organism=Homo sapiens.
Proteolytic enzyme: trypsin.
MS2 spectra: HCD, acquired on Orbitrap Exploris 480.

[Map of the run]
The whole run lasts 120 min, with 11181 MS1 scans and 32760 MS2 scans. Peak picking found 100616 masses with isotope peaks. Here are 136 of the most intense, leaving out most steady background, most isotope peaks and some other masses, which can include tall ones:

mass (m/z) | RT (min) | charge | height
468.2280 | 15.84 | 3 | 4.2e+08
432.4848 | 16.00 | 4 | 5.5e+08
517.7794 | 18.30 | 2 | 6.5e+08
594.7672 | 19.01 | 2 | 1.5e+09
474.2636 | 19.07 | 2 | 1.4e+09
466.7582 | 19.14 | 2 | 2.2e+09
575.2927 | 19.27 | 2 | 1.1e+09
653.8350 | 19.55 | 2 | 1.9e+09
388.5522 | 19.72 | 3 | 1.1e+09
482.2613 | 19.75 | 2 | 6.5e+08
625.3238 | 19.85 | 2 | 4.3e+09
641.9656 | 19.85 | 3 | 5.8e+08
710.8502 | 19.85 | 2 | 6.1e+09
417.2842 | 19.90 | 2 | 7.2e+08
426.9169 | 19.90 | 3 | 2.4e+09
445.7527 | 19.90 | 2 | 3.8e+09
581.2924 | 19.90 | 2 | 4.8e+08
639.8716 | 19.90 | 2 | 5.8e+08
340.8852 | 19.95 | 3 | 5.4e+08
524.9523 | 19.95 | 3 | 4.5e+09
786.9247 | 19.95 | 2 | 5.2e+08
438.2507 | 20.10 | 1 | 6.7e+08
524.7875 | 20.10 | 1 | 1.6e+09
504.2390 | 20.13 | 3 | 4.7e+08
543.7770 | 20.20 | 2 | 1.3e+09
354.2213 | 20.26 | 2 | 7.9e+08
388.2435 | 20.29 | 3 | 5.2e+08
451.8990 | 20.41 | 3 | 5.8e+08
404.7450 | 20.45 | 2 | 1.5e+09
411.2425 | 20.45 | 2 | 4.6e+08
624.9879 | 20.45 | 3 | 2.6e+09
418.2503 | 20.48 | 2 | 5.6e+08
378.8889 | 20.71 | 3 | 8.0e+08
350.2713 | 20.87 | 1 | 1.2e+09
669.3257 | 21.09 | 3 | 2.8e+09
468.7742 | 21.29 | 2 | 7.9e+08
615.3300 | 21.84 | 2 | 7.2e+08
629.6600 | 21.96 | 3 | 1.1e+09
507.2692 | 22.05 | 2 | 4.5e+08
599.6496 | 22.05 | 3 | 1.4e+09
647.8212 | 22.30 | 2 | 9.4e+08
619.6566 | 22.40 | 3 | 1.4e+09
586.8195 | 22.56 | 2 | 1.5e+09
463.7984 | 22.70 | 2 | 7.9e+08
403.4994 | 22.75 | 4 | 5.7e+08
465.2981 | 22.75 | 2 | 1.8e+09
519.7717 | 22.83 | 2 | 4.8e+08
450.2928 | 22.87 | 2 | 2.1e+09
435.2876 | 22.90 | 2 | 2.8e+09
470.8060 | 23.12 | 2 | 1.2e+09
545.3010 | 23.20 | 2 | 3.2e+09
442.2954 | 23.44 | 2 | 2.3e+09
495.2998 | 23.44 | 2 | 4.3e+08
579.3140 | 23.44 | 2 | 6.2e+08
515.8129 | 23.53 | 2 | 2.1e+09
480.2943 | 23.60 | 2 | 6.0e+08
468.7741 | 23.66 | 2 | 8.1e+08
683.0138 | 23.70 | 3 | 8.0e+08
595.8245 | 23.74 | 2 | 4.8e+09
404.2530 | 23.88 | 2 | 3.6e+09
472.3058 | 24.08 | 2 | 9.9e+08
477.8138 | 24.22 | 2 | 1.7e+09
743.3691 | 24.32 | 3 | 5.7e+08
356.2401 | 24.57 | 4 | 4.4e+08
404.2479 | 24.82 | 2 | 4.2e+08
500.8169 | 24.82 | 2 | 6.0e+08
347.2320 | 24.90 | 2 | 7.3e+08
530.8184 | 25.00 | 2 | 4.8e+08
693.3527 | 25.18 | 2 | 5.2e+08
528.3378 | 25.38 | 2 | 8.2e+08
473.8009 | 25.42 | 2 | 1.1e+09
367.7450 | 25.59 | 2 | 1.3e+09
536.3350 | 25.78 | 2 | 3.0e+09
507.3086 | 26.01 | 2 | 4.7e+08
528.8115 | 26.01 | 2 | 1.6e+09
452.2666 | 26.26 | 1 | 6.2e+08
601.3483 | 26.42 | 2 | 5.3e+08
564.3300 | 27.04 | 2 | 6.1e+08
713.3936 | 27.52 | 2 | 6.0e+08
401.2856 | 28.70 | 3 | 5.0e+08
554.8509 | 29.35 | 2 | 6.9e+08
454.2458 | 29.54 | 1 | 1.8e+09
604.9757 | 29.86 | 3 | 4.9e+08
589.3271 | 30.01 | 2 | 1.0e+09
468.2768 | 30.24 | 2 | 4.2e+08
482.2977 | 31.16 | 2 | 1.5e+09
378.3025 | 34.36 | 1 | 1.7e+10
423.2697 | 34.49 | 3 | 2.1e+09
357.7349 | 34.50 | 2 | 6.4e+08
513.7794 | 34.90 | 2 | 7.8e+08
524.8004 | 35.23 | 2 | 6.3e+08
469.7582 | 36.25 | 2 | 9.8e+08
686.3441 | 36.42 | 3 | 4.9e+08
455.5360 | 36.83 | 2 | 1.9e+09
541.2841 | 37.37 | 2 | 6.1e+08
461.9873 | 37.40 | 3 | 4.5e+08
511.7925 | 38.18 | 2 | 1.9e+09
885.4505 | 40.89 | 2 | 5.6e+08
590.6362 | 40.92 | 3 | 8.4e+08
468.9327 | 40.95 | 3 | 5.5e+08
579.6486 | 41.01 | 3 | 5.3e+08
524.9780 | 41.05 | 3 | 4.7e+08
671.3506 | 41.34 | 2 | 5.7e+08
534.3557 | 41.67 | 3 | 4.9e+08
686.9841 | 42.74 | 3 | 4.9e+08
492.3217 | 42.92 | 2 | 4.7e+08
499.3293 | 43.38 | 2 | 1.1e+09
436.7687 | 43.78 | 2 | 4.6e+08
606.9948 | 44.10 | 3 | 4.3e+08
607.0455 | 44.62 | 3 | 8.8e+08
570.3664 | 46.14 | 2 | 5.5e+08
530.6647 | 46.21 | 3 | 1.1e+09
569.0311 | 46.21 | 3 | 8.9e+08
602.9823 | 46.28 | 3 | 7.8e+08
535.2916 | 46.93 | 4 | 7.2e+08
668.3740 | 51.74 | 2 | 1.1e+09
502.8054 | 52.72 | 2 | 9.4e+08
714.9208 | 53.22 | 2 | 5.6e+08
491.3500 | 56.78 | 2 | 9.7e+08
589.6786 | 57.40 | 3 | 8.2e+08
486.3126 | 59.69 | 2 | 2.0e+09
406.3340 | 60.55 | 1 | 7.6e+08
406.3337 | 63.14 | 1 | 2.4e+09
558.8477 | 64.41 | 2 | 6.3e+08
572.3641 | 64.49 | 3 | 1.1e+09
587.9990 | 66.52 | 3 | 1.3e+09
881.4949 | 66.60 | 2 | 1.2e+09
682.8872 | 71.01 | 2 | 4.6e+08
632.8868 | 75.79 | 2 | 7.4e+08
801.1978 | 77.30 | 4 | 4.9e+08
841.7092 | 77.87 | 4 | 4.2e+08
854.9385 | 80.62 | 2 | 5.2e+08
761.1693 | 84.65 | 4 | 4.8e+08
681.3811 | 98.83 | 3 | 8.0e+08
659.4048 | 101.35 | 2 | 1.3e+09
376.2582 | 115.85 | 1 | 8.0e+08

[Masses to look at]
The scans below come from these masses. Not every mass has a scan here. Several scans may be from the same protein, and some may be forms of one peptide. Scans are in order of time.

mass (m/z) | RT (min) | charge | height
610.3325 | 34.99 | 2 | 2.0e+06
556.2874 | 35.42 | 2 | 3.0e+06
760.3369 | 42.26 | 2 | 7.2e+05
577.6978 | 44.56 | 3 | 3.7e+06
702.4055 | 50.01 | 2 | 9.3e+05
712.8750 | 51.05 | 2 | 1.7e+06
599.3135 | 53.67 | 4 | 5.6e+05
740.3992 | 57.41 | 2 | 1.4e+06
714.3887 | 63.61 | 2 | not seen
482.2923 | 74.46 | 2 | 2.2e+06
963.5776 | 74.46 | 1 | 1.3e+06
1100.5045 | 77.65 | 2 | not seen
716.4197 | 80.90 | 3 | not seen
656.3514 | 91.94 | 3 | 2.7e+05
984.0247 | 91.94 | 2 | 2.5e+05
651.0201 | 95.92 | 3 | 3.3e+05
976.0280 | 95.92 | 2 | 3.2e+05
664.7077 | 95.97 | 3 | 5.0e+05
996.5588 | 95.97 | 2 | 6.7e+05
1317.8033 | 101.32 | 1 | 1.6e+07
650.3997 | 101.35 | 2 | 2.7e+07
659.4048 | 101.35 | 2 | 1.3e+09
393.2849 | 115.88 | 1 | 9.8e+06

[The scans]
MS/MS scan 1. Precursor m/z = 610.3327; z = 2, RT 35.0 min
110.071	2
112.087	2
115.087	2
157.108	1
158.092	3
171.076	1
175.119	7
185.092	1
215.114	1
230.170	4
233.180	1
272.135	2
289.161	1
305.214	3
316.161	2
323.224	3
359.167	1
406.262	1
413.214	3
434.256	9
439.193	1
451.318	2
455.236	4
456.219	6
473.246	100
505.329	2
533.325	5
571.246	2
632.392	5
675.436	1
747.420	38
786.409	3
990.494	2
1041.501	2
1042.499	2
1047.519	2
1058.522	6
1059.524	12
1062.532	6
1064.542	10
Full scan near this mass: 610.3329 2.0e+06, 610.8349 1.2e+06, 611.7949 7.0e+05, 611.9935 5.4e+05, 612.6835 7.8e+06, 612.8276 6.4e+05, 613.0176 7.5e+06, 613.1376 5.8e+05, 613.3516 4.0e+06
Candidates, best first:
#1 (+304.21)-EVVDPSGGR (firm, 99%)
Explained peaks:
175.119: y1
289.161: y3
473.246: y5
786.409: y8
434.256: b1
533.325: b2
632.392: b3
747.420: b4
157.108: y1-H2O
158.092: y1-NH3
215.114: y2-NH3
272.135: y3-NH3
359.167: y4-NH3
455.236: y5-H2O
456.219: y5-NH3
571.246: y6-NH3
406.262: a1
505.329: a2
185.092: int. PS
112.087: immonium R-NH3
305.214: whole tag

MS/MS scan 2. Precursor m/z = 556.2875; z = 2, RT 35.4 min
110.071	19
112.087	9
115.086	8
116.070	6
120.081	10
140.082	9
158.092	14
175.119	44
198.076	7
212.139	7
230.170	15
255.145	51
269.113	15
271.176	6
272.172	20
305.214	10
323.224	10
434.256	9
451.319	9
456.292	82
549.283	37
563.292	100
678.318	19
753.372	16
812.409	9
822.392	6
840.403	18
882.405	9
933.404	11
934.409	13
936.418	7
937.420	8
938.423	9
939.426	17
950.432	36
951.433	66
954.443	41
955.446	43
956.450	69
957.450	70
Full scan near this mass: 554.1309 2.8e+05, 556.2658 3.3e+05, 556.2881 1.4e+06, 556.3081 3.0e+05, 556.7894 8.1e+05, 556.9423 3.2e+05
Candidates, best first:
#1 (+304.21)-EDFGSPR (firm, 99%)
Explained peaks:
175.119: y1
272.172: y2
563.292: y5
678.318: y6
434.256: b1
549.283: b2
753.372: b4
840.403: b5
158.092: y1-NH3
255.145: y2-NH3
822.392: b5-H2O
812.409: a5
112.087: immonium R-NH3
120.081: immonium F
305.214: whole tag

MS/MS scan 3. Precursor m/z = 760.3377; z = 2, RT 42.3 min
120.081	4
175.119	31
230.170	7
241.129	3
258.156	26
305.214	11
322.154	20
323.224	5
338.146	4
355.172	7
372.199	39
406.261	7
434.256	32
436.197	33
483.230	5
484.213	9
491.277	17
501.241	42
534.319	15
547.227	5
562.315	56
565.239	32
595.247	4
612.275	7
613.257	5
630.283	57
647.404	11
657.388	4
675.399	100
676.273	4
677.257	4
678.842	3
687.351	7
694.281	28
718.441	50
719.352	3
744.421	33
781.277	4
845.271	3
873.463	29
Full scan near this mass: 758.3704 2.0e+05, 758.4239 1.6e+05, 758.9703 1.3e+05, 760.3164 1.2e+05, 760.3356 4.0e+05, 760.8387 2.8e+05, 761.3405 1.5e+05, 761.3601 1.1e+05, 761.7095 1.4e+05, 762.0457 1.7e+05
Candidates, best first:
#1 (+304.21)-EGALC(+47.98)EENM(+15.99)R (good, 90%)
Explained peaks:
175.119: y1
322.154: y2
436.197: y3
565.239: y4
694.281: y5
845.271: y6
434.256: b1
491.277: b2
562.315: b3
675.399: b4
258.156: y2-CH4SO
372.199: y3-CH4SO
501.241: y4-CH4SO
547.227: y4-H2O
630.283: y5-CH4SO
676.273: y5-H2O
677.257: y5-NH3
781.277: y6-CH4SO
657.388: b4-H2O
406.261: a1
534.319: a3
647.404: a4
305.214: whole tag

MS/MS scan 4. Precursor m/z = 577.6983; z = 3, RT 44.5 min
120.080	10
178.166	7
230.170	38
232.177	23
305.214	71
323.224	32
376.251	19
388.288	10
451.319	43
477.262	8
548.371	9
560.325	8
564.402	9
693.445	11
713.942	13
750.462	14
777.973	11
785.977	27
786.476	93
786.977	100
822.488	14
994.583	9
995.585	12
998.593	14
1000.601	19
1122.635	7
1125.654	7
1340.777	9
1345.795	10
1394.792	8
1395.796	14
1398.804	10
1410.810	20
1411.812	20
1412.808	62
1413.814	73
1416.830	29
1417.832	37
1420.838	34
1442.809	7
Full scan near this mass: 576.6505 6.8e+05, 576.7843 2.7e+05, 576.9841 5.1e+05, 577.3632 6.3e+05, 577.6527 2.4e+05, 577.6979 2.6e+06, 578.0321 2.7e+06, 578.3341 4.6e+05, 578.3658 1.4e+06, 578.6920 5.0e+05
Candidates, best first:
#1 (+304.21)-ATK(+304.21)EQ(+0.98)LK(+304.21) (good, 90%)
Explained peaks:
451.319: y1
564.402: y2
693.445: y3
822.488: y4
376.251: b1
305.214: whole tag

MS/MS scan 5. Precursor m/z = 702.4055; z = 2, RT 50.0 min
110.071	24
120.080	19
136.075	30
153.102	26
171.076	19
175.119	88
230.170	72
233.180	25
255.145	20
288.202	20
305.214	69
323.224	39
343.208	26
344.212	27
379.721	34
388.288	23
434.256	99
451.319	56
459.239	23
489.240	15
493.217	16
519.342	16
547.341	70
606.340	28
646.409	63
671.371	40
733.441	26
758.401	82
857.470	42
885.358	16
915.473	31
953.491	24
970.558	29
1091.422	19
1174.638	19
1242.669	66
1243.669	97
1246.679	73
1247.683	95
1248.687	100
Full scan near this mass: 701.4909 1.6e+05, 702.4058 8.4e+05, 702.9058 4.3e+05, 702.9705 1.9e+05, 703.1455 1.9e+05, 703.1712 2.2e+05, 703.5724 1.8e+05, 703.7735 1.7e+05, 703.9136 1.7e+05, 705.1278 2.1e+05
Candidates, best first:
#1 (+304.21)-EIVSGM(+31.99)K(+304.21) (good, 85%)
Explained peaks:
451.319: y1
671.371: y3
758.401: y4
857.470: y5
970.558: y6
434.256: b1
547.341: b2
646.409: b3
733.441: b4
953.491: b6
519.342: a2
305.214: whole tag

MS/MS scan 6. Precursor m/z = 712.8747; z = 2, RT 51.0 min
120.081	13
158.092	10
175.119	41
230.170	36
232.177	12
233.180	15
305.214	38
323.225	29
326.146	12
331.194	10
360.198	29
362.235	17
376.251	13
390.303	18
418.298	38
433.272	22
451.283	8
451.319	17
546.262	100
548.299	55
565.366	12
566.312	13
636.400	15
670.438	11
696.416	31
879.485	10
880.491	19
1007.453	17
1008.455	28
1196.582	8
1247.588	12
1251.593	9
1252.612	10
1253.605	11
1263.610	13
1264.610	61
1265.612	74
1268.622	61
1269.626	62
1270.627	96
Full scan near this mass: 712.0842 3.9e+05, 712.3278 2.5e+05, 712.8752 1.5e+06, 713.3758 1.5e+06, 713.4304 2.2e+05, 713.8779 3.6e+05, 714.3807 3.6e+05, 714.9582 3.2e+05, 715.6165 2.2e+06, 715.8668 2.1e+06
Candidates, best first:
#1 (+304.21)-IFAQDGEGQR (firm, 99%)
Explained peaks:
175.119: y1
360.198: y3
546.262: y5
1007.453: y9
418.298: b1
565.366: b2
636.400: b3
879.485: b5
158.092: y1-NH3
390.303: a1
120.081: immonium F
305.214: whole tag

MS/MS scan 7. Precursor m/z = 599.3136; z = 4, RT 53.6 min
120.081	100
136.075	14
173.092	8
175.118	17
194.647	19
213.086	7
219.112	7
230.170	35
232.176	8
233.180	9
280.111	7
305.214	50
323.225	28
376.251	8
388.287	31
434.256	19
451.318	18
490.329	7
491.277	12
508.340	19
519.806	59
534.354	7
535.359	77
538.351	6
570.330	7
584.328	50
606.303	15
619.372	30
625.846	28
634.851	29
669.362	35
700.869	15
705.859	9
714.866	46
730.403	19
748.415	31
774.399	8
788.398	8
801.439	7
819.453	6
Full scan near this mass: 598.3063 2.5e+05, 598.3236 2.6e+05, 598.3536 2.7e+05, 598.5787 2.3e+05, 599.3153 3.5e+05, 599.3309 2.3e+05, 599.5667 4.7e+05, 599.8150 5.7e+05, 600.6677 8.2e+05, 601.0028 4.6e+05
Candidates, best first:
#1 (+304.21)-ADDK(+304.21)ETC(+57.02)FAEE(-18.01)GK(+304.21) (fair, 75%)
#2 (+304.21)-ADDK(+304.21)ETC(+57.02)FAE(-18.01)EGK(+304.21) (speculative, 15%)
Explained peaks, assuming the first:
451.318: y1
508.340: y2
619.372: y3
748.415: y4
819.453: y5
376.251: b1
491.277: b2
606.303: b3
519.806: b4++
584.328: b5++
634.851: b6++
714.866: b7++
788.398: b8++
490.329: y2-H2O
730.403: y4-H2O
801.439: y5-H2O
625.846: b6-H2O++
705.859: b7-H2O++
219.112: int. FA
120.081: immonium F
305.214: whole tag

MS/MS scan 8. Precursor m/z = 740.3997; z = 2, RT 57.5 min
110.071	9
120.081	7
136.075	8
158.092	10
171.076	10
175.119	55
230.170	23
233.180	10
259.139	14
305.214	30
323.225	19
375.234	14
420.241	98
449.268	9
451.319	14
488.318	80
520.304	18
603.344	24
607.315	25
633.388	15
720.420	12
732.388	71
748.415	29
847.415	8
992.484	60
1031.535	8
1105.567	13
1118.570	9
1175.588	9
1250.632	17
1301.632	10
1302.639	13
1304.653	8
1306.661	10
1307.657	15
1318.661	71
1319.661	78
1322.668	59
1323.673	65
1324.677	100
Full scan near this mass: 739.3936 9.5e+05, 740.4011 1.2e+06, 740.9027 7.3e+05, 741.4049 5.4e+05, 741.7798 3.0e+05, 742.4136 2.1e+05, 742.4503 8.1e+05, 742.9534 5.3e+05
Candidates, best first:
#1 (+304.21)-GSAIDEDIVTR (firm, 99%)
Explained peaks:
175.119: y1
375.234: y3
488.318: y4
603.344: y5
732.388: y6
847.415: y7
1031.535: y9
1118.570: y10
449.268: b2
520.304: b3
633.388: b4
748.415: b5
992.484: b7
1105.567: b8
158.092: y1-NH3
259.139: y2-NH3
720.420: a5
305.214: whole tag

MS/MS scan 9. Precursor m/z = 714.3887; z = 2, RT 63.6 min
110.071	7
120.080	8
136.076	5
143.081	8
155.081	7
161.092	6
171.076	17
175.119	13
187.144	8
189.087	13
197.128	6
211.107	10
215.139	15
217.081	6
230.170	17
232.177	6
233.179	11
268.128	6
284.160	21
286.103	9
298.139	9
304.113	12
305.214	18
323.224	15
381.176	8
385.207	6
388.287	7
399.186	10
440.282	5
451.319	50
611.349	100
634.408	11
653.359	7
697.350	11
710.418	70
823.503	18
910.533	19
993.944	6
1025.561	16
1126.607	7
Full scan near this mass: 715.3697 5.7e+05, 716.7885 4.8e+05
Candidates, best first:
#1 STLTDSLVC(+57.02)K(+304.21) (firm, 99%)
Explained peaks:
451.319: y1
611.349: y2
710.418: y3
823.503: y4
910.533: y5
1025.561: y6
1126.607: y7
189.087: b2
171.076: b2-H2O
284.160: b3-H2O
385.207: b4-H2O
161.092: a2
187.144: int. TL-CO
197.128: int. TL-H2O
215.139: int. TL
217.081: int. TD
286.103: int. TDS-H2O
304.113: int. TDS
305.214: whole tag

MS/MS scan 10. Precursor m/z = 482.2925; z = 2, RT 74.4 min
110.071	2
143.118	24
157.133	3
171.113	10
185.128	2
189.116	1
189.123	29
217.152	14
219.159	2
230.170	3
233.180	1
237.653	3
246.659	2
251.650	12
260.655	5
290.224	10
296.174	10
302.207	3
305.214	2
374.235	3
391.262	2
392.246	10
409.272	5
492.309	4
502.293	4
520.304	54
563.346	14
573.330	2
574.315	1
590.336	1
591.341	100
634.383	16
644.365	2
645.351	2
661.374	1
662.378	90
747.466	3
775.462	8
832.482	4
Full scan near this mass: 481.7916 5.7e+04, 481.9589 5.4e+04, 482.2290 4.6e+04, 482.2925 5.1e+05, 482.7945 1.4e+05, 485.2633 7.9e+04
Candidates, best first:
#1 (+304.21)-SQAALGL (firm, 99%)
Explained peaks:
189.123: y2
302.207: y3
392.246: b1
520.304: b2
591.341: b3
662.378: b4
775.462: b5
832.482: b6
171.113: y2-H2O
502.293: b2-H2O
573.330: b3-H2O
574.315: b3-NH3
644.365: b4-H2O
645.351: b4-NH3
492.309: a2
563.346: a3
634.383: a4
747.466: a5
157.133: int. AL-CO
185.128: int. AL
305.214: whole tag

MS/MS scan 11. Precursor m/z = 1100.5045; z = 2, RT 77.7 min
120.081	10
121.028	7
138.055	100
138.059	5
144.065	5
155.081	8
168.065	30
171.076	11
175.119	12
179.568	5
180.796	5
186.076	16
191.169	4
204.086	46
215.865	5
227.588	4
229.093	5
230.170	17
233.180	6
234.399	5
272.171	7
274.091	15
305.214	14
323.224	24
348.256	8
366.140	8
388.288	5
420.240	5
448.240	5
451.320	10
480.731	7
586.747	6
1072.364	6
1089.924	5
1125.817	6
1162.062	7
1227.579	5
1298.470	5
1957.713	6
Candidates, best first: no confident match

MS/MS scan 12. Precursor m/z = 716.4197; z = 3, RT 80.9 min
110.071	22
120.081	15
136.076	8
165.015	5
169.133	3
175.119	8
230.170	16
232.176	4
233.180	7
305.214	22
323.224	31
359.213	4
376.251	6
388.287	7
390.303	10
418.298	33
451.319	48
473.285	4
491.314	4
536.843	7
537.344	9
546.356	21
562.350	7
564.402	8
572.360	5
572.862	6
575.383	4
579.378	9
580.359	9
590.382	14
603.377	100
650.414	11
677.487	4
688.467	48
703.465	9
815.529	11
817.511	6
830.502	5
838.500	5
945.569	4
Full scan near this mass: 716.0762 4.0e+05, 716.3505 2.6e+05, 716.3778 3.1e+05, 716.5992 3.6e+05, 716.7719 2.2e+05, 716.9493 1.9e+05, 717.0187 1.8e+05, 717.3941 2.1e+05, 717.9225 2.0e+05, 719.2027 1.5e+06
Candidates, best first:
#1 (+304.21)-SVVLNQLC(+57.02)VLHEK(+304.21) (firm, 99%)
Explained peaks:
451.319: y1
580.359: y2
359.213: y3++
830.502: y4
491.314: b2
590.382: b3
703.465: b4
817.511: b5
945.569: b6
562.350: y2-H2O
110.071: immonium H
305.214: whole tag

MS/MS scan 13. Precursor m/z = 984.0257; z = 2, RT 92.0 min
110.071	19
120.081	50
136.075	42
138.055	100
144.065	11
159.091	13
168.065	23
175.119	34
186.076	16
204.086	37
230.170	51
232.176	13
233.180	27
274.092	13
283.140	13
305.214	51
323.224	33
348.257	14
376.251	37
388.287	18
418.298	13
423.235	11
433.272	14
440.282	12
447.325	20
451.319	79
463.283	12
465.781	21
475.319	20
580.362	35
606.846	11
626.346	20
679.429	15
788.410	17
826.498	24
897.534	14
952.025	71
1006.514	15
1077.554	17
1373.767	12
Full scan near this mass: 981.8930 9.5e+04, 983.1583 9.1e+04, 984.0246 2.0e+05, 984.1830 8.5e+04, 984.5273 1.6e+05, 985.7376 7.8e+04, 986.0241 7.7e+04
Candidates, best first:
#1 (+304.21)-AVM(+15.99)DDFAAFVEK(+304.21) (firm, 99%)
Explained peaks:
451.319: y1
580.362: y2
679.429: y3
826.498: y4
897.534: y5
376.251: b1
475.319: b2
788.410: b5-CH4SO
1006.514: b7-CH4SO
1077.554: b8-CH4SO
348.257: a1
447.325: a2
952.025: prec-CH4SO++
120.081: immonium F
305.214: whole tag

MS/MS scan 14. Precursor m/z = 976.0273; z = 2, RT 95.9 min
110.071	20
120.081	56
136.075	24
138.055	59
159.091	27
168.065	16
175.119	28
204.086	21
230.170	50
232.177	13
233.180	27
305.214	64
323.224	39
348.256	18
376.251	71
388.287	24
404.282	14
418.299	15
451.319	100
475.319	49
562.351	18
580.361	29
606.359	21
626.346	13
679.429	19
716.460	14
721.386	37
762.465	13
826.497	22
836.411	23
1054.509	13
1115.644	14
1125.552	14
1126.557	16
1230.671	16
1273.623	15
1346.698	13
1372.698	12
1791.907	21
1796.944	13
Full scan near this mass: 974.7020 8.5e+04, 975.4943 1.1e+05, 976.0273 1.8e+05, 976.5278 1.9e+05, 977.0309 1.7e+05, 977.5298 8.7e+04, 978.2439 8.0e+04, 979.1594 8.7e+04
Compared with scan 13, this peptide measures about 16.00 Da lighter. The peaks in common include that scan's b1, b2, y1, y2, y3 and y4.
Candidates, best first:
#1 (+304.21)-AVMDDFAAFVEK(+304.21) (firm, 99%)
Explained peaks:
451.319: y1
580.361: y2
679.429: y3
826.497: y4
1115.644: y7
1230.671: y8
376.251: b1
475.319: b2
606.359: b3
721.386: b4
836.411: b5
1054.509: b7
1125.552: b8
562.351: y2-H2O
348.256: a1
120.081: immonium F
305.214: whole tag
1126.557: b8 13C

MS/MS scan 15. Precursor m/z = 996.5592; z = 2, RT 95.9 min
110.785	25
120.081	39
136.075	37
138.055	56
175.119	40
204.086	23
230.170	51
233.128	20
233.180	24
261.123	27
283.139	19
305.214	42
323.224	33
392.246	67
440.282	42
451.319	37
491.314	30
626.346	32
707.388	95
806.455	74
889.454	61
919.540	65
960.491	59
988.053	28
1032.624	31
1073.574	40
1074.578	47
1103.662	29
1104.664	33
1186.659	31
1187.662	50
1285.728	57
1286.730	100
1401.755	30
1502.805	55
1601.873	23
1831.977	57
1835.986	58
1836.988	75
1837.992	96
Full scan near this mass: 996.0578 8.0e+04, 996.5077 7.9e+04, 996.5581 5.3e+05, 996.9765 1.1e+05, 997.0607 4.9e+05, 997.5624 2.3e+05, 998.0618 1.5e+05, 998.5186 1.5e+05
Candidates, best first:
#1 (+304.21)-SVTDVIIAPLC(+57.02)TSVGR (firm, 99%)
Explained peaks:
175.119: y1
889.454: y8
960.491: y9
1073.574: y10
1186.659: y11
1285.728: y12
392.246: b1
491.314: b2
707.388: b4
806.455: b5
919.540: b6
1032.624: b7
1103.662: b8
988.053: prec-NH3++
305.214: whole tag
1074.578: y10 13C
1104.664: b8 13C

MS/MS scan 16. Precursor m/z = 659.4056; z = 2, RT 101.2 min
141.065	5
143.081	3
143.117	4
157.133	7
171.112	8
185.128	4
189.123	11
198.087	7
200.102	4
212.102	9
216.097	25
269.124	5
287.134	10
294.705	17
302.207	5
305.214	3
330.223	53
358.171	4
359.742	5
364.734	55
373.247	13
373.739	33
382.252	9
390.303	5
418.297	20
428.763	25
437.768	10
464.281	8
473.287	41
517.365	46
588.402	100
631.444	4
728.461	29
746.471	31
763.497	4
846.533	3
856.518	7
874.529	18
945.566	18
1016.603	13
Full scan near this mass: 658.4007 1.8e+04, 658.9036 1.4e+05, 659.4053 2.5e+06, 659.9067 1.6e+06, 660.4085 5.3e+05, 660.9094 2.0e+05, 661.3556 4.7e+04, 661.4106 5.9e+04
Against scan 10, the neutral mass is about 354.23 Da heavier. Shared peaks include that scan's y2 and y3. Moved by the same mass: scan 10's b1 to 746.471 (b5 here), b2 to 874.529 (b6 here), b3 to 945.566 (b7 here), b4 to 1016.603 (b8 here).
Candidates, best first:
#1 (+304.21)-LVAASQAALGL (firm, 99%)
Explained peaks:
189.123: y2
302.207: y3
373.247: y4
418.297: b1
517.365: b2
588.402: b3
746.471: b5
874.529: b6
945.566: b7
1016.603: b8
171.112: y2-H2O
728.461: b5-H2O
856.518: b6-H2O
390.303: a1
846.533: a6
143.081: int. AA
157.133: int. AL-CO
185.128: int. AL
198.087: int. SQ-H2O
200.102: int. QA
216.097: int. SQ
269.124: int. ASQ-H2O
287.134: int. ASQ
358.171: int. AASQ
305.214: whole tag

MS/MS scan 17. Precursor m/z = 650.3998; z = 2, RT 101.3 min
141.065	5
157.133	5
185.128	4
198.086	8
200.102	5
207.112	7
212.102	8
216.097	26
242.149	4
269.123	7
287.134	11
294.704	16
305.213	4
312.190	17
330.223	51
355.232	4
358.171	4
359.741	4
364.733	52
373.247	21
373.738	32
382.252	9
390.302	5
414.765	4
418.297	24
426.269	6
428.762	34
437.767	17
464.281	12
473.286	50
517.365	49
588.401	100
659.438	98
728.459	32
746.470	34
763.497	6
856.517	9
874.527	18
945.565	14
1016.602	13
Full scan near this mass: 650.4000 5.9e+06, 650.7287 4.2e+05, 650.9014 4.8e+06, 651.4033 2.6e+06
Candidates, best first: unknown

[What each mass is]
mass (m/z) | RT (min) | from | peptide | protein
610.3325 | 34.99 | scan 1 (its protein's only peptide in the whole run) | (+304.21)-EVVDPSGGR | WASH2P (or a close relative) (rests on one peptide)
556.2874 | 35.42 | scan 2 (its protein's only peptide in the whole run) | (+304.21)-EDFGSPR | ITGB5 (rests on one peptide)
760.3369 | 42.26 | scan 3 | (+304.21)-EGALC(+47.98)EENM(+15.99)R | EEF2
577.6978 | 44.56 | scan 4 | (+304.21)-ATK(+304.21)EQ(+0.98)LK(+304.21) | ALB
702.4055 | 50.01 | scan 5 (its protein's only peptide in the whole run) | (+304.21)-EIVSGM(+31.99)K(+304.21) | ARHGDIA (rests on one peptide)
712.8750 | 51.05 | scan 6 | (+304.21)-IFAQDGEGQR | FLNB
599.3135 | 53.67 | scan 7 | (+304.21)-ADDK(+304.21)ETC(+57.02)FAEE(-18.01)GK(+304.21) (site uncertain) | ALB
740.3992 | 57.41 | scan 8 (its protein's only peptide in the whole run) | (+304.21)-GSAIDEDIVTR | TOR1B (rests on one peptide)
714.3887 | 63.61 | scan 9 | STLTDSLVC(+57.02)K(+304.21) | EEF2
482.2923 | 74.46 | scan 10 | (+304.21)-SQAALGL | ALB
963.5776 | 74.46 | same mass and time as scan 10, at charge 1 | (+304.21)-SQAALGL | ALB
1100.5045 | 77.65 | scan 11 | unknown | -
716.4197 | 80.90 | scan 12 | (+304.21)-SVVLNQLC(+57.02)VLHEK(+304.21) | ALB
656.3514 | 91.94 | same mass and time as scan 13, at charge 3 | (+304.21)-AVM(+15.99)DDFAAFVEK(+304.21) | ALB
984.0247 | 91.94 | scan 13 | (+304.21)-AVM(+15.99)DDFAAFVEK(+304.21) | ALB
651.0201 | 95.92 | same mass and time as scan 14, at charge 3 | (+304.21)-AVMDDFAAFVEK(+304.21) | ALB
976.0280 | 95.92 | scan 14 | (+304.21)-AVMDDFAAFVEK(+304.21) | ALB
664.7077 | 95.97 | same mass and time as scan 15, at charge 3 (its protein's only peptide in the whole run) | (+304.21)-SVTDVIIAPLC(+57.02)TSVGR | CAV2 (rests on one peptide)
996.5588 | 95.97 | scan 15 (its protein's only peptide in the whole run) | (+304.21)-SVTDVIIAPLC(+57.02)TSVGR | CAV2 (rests on one peptide)
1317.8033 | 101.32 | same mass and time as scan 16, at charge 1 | (+304.21)-LVAASQAALGL | ALB
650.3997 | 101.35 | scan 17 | unknown | -
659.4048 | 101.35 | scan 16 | (+304.21)-LVAASQAALGL | ALB
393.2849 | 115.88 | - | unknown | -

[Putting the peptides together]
- Scans 3 and 9: 2 peptides of Elongation factor 2 (EEF2, P13639). These scans cover residues 33-42 and 689-698 of its 858 residues.
- Scans 4, 7, 10, 12, 13, 14 and 16: 6 peptides of Albumin (ALB, P02768). These scans cover residues 478-490, 563-581, 585-597 and 599-609 of its 609 residues.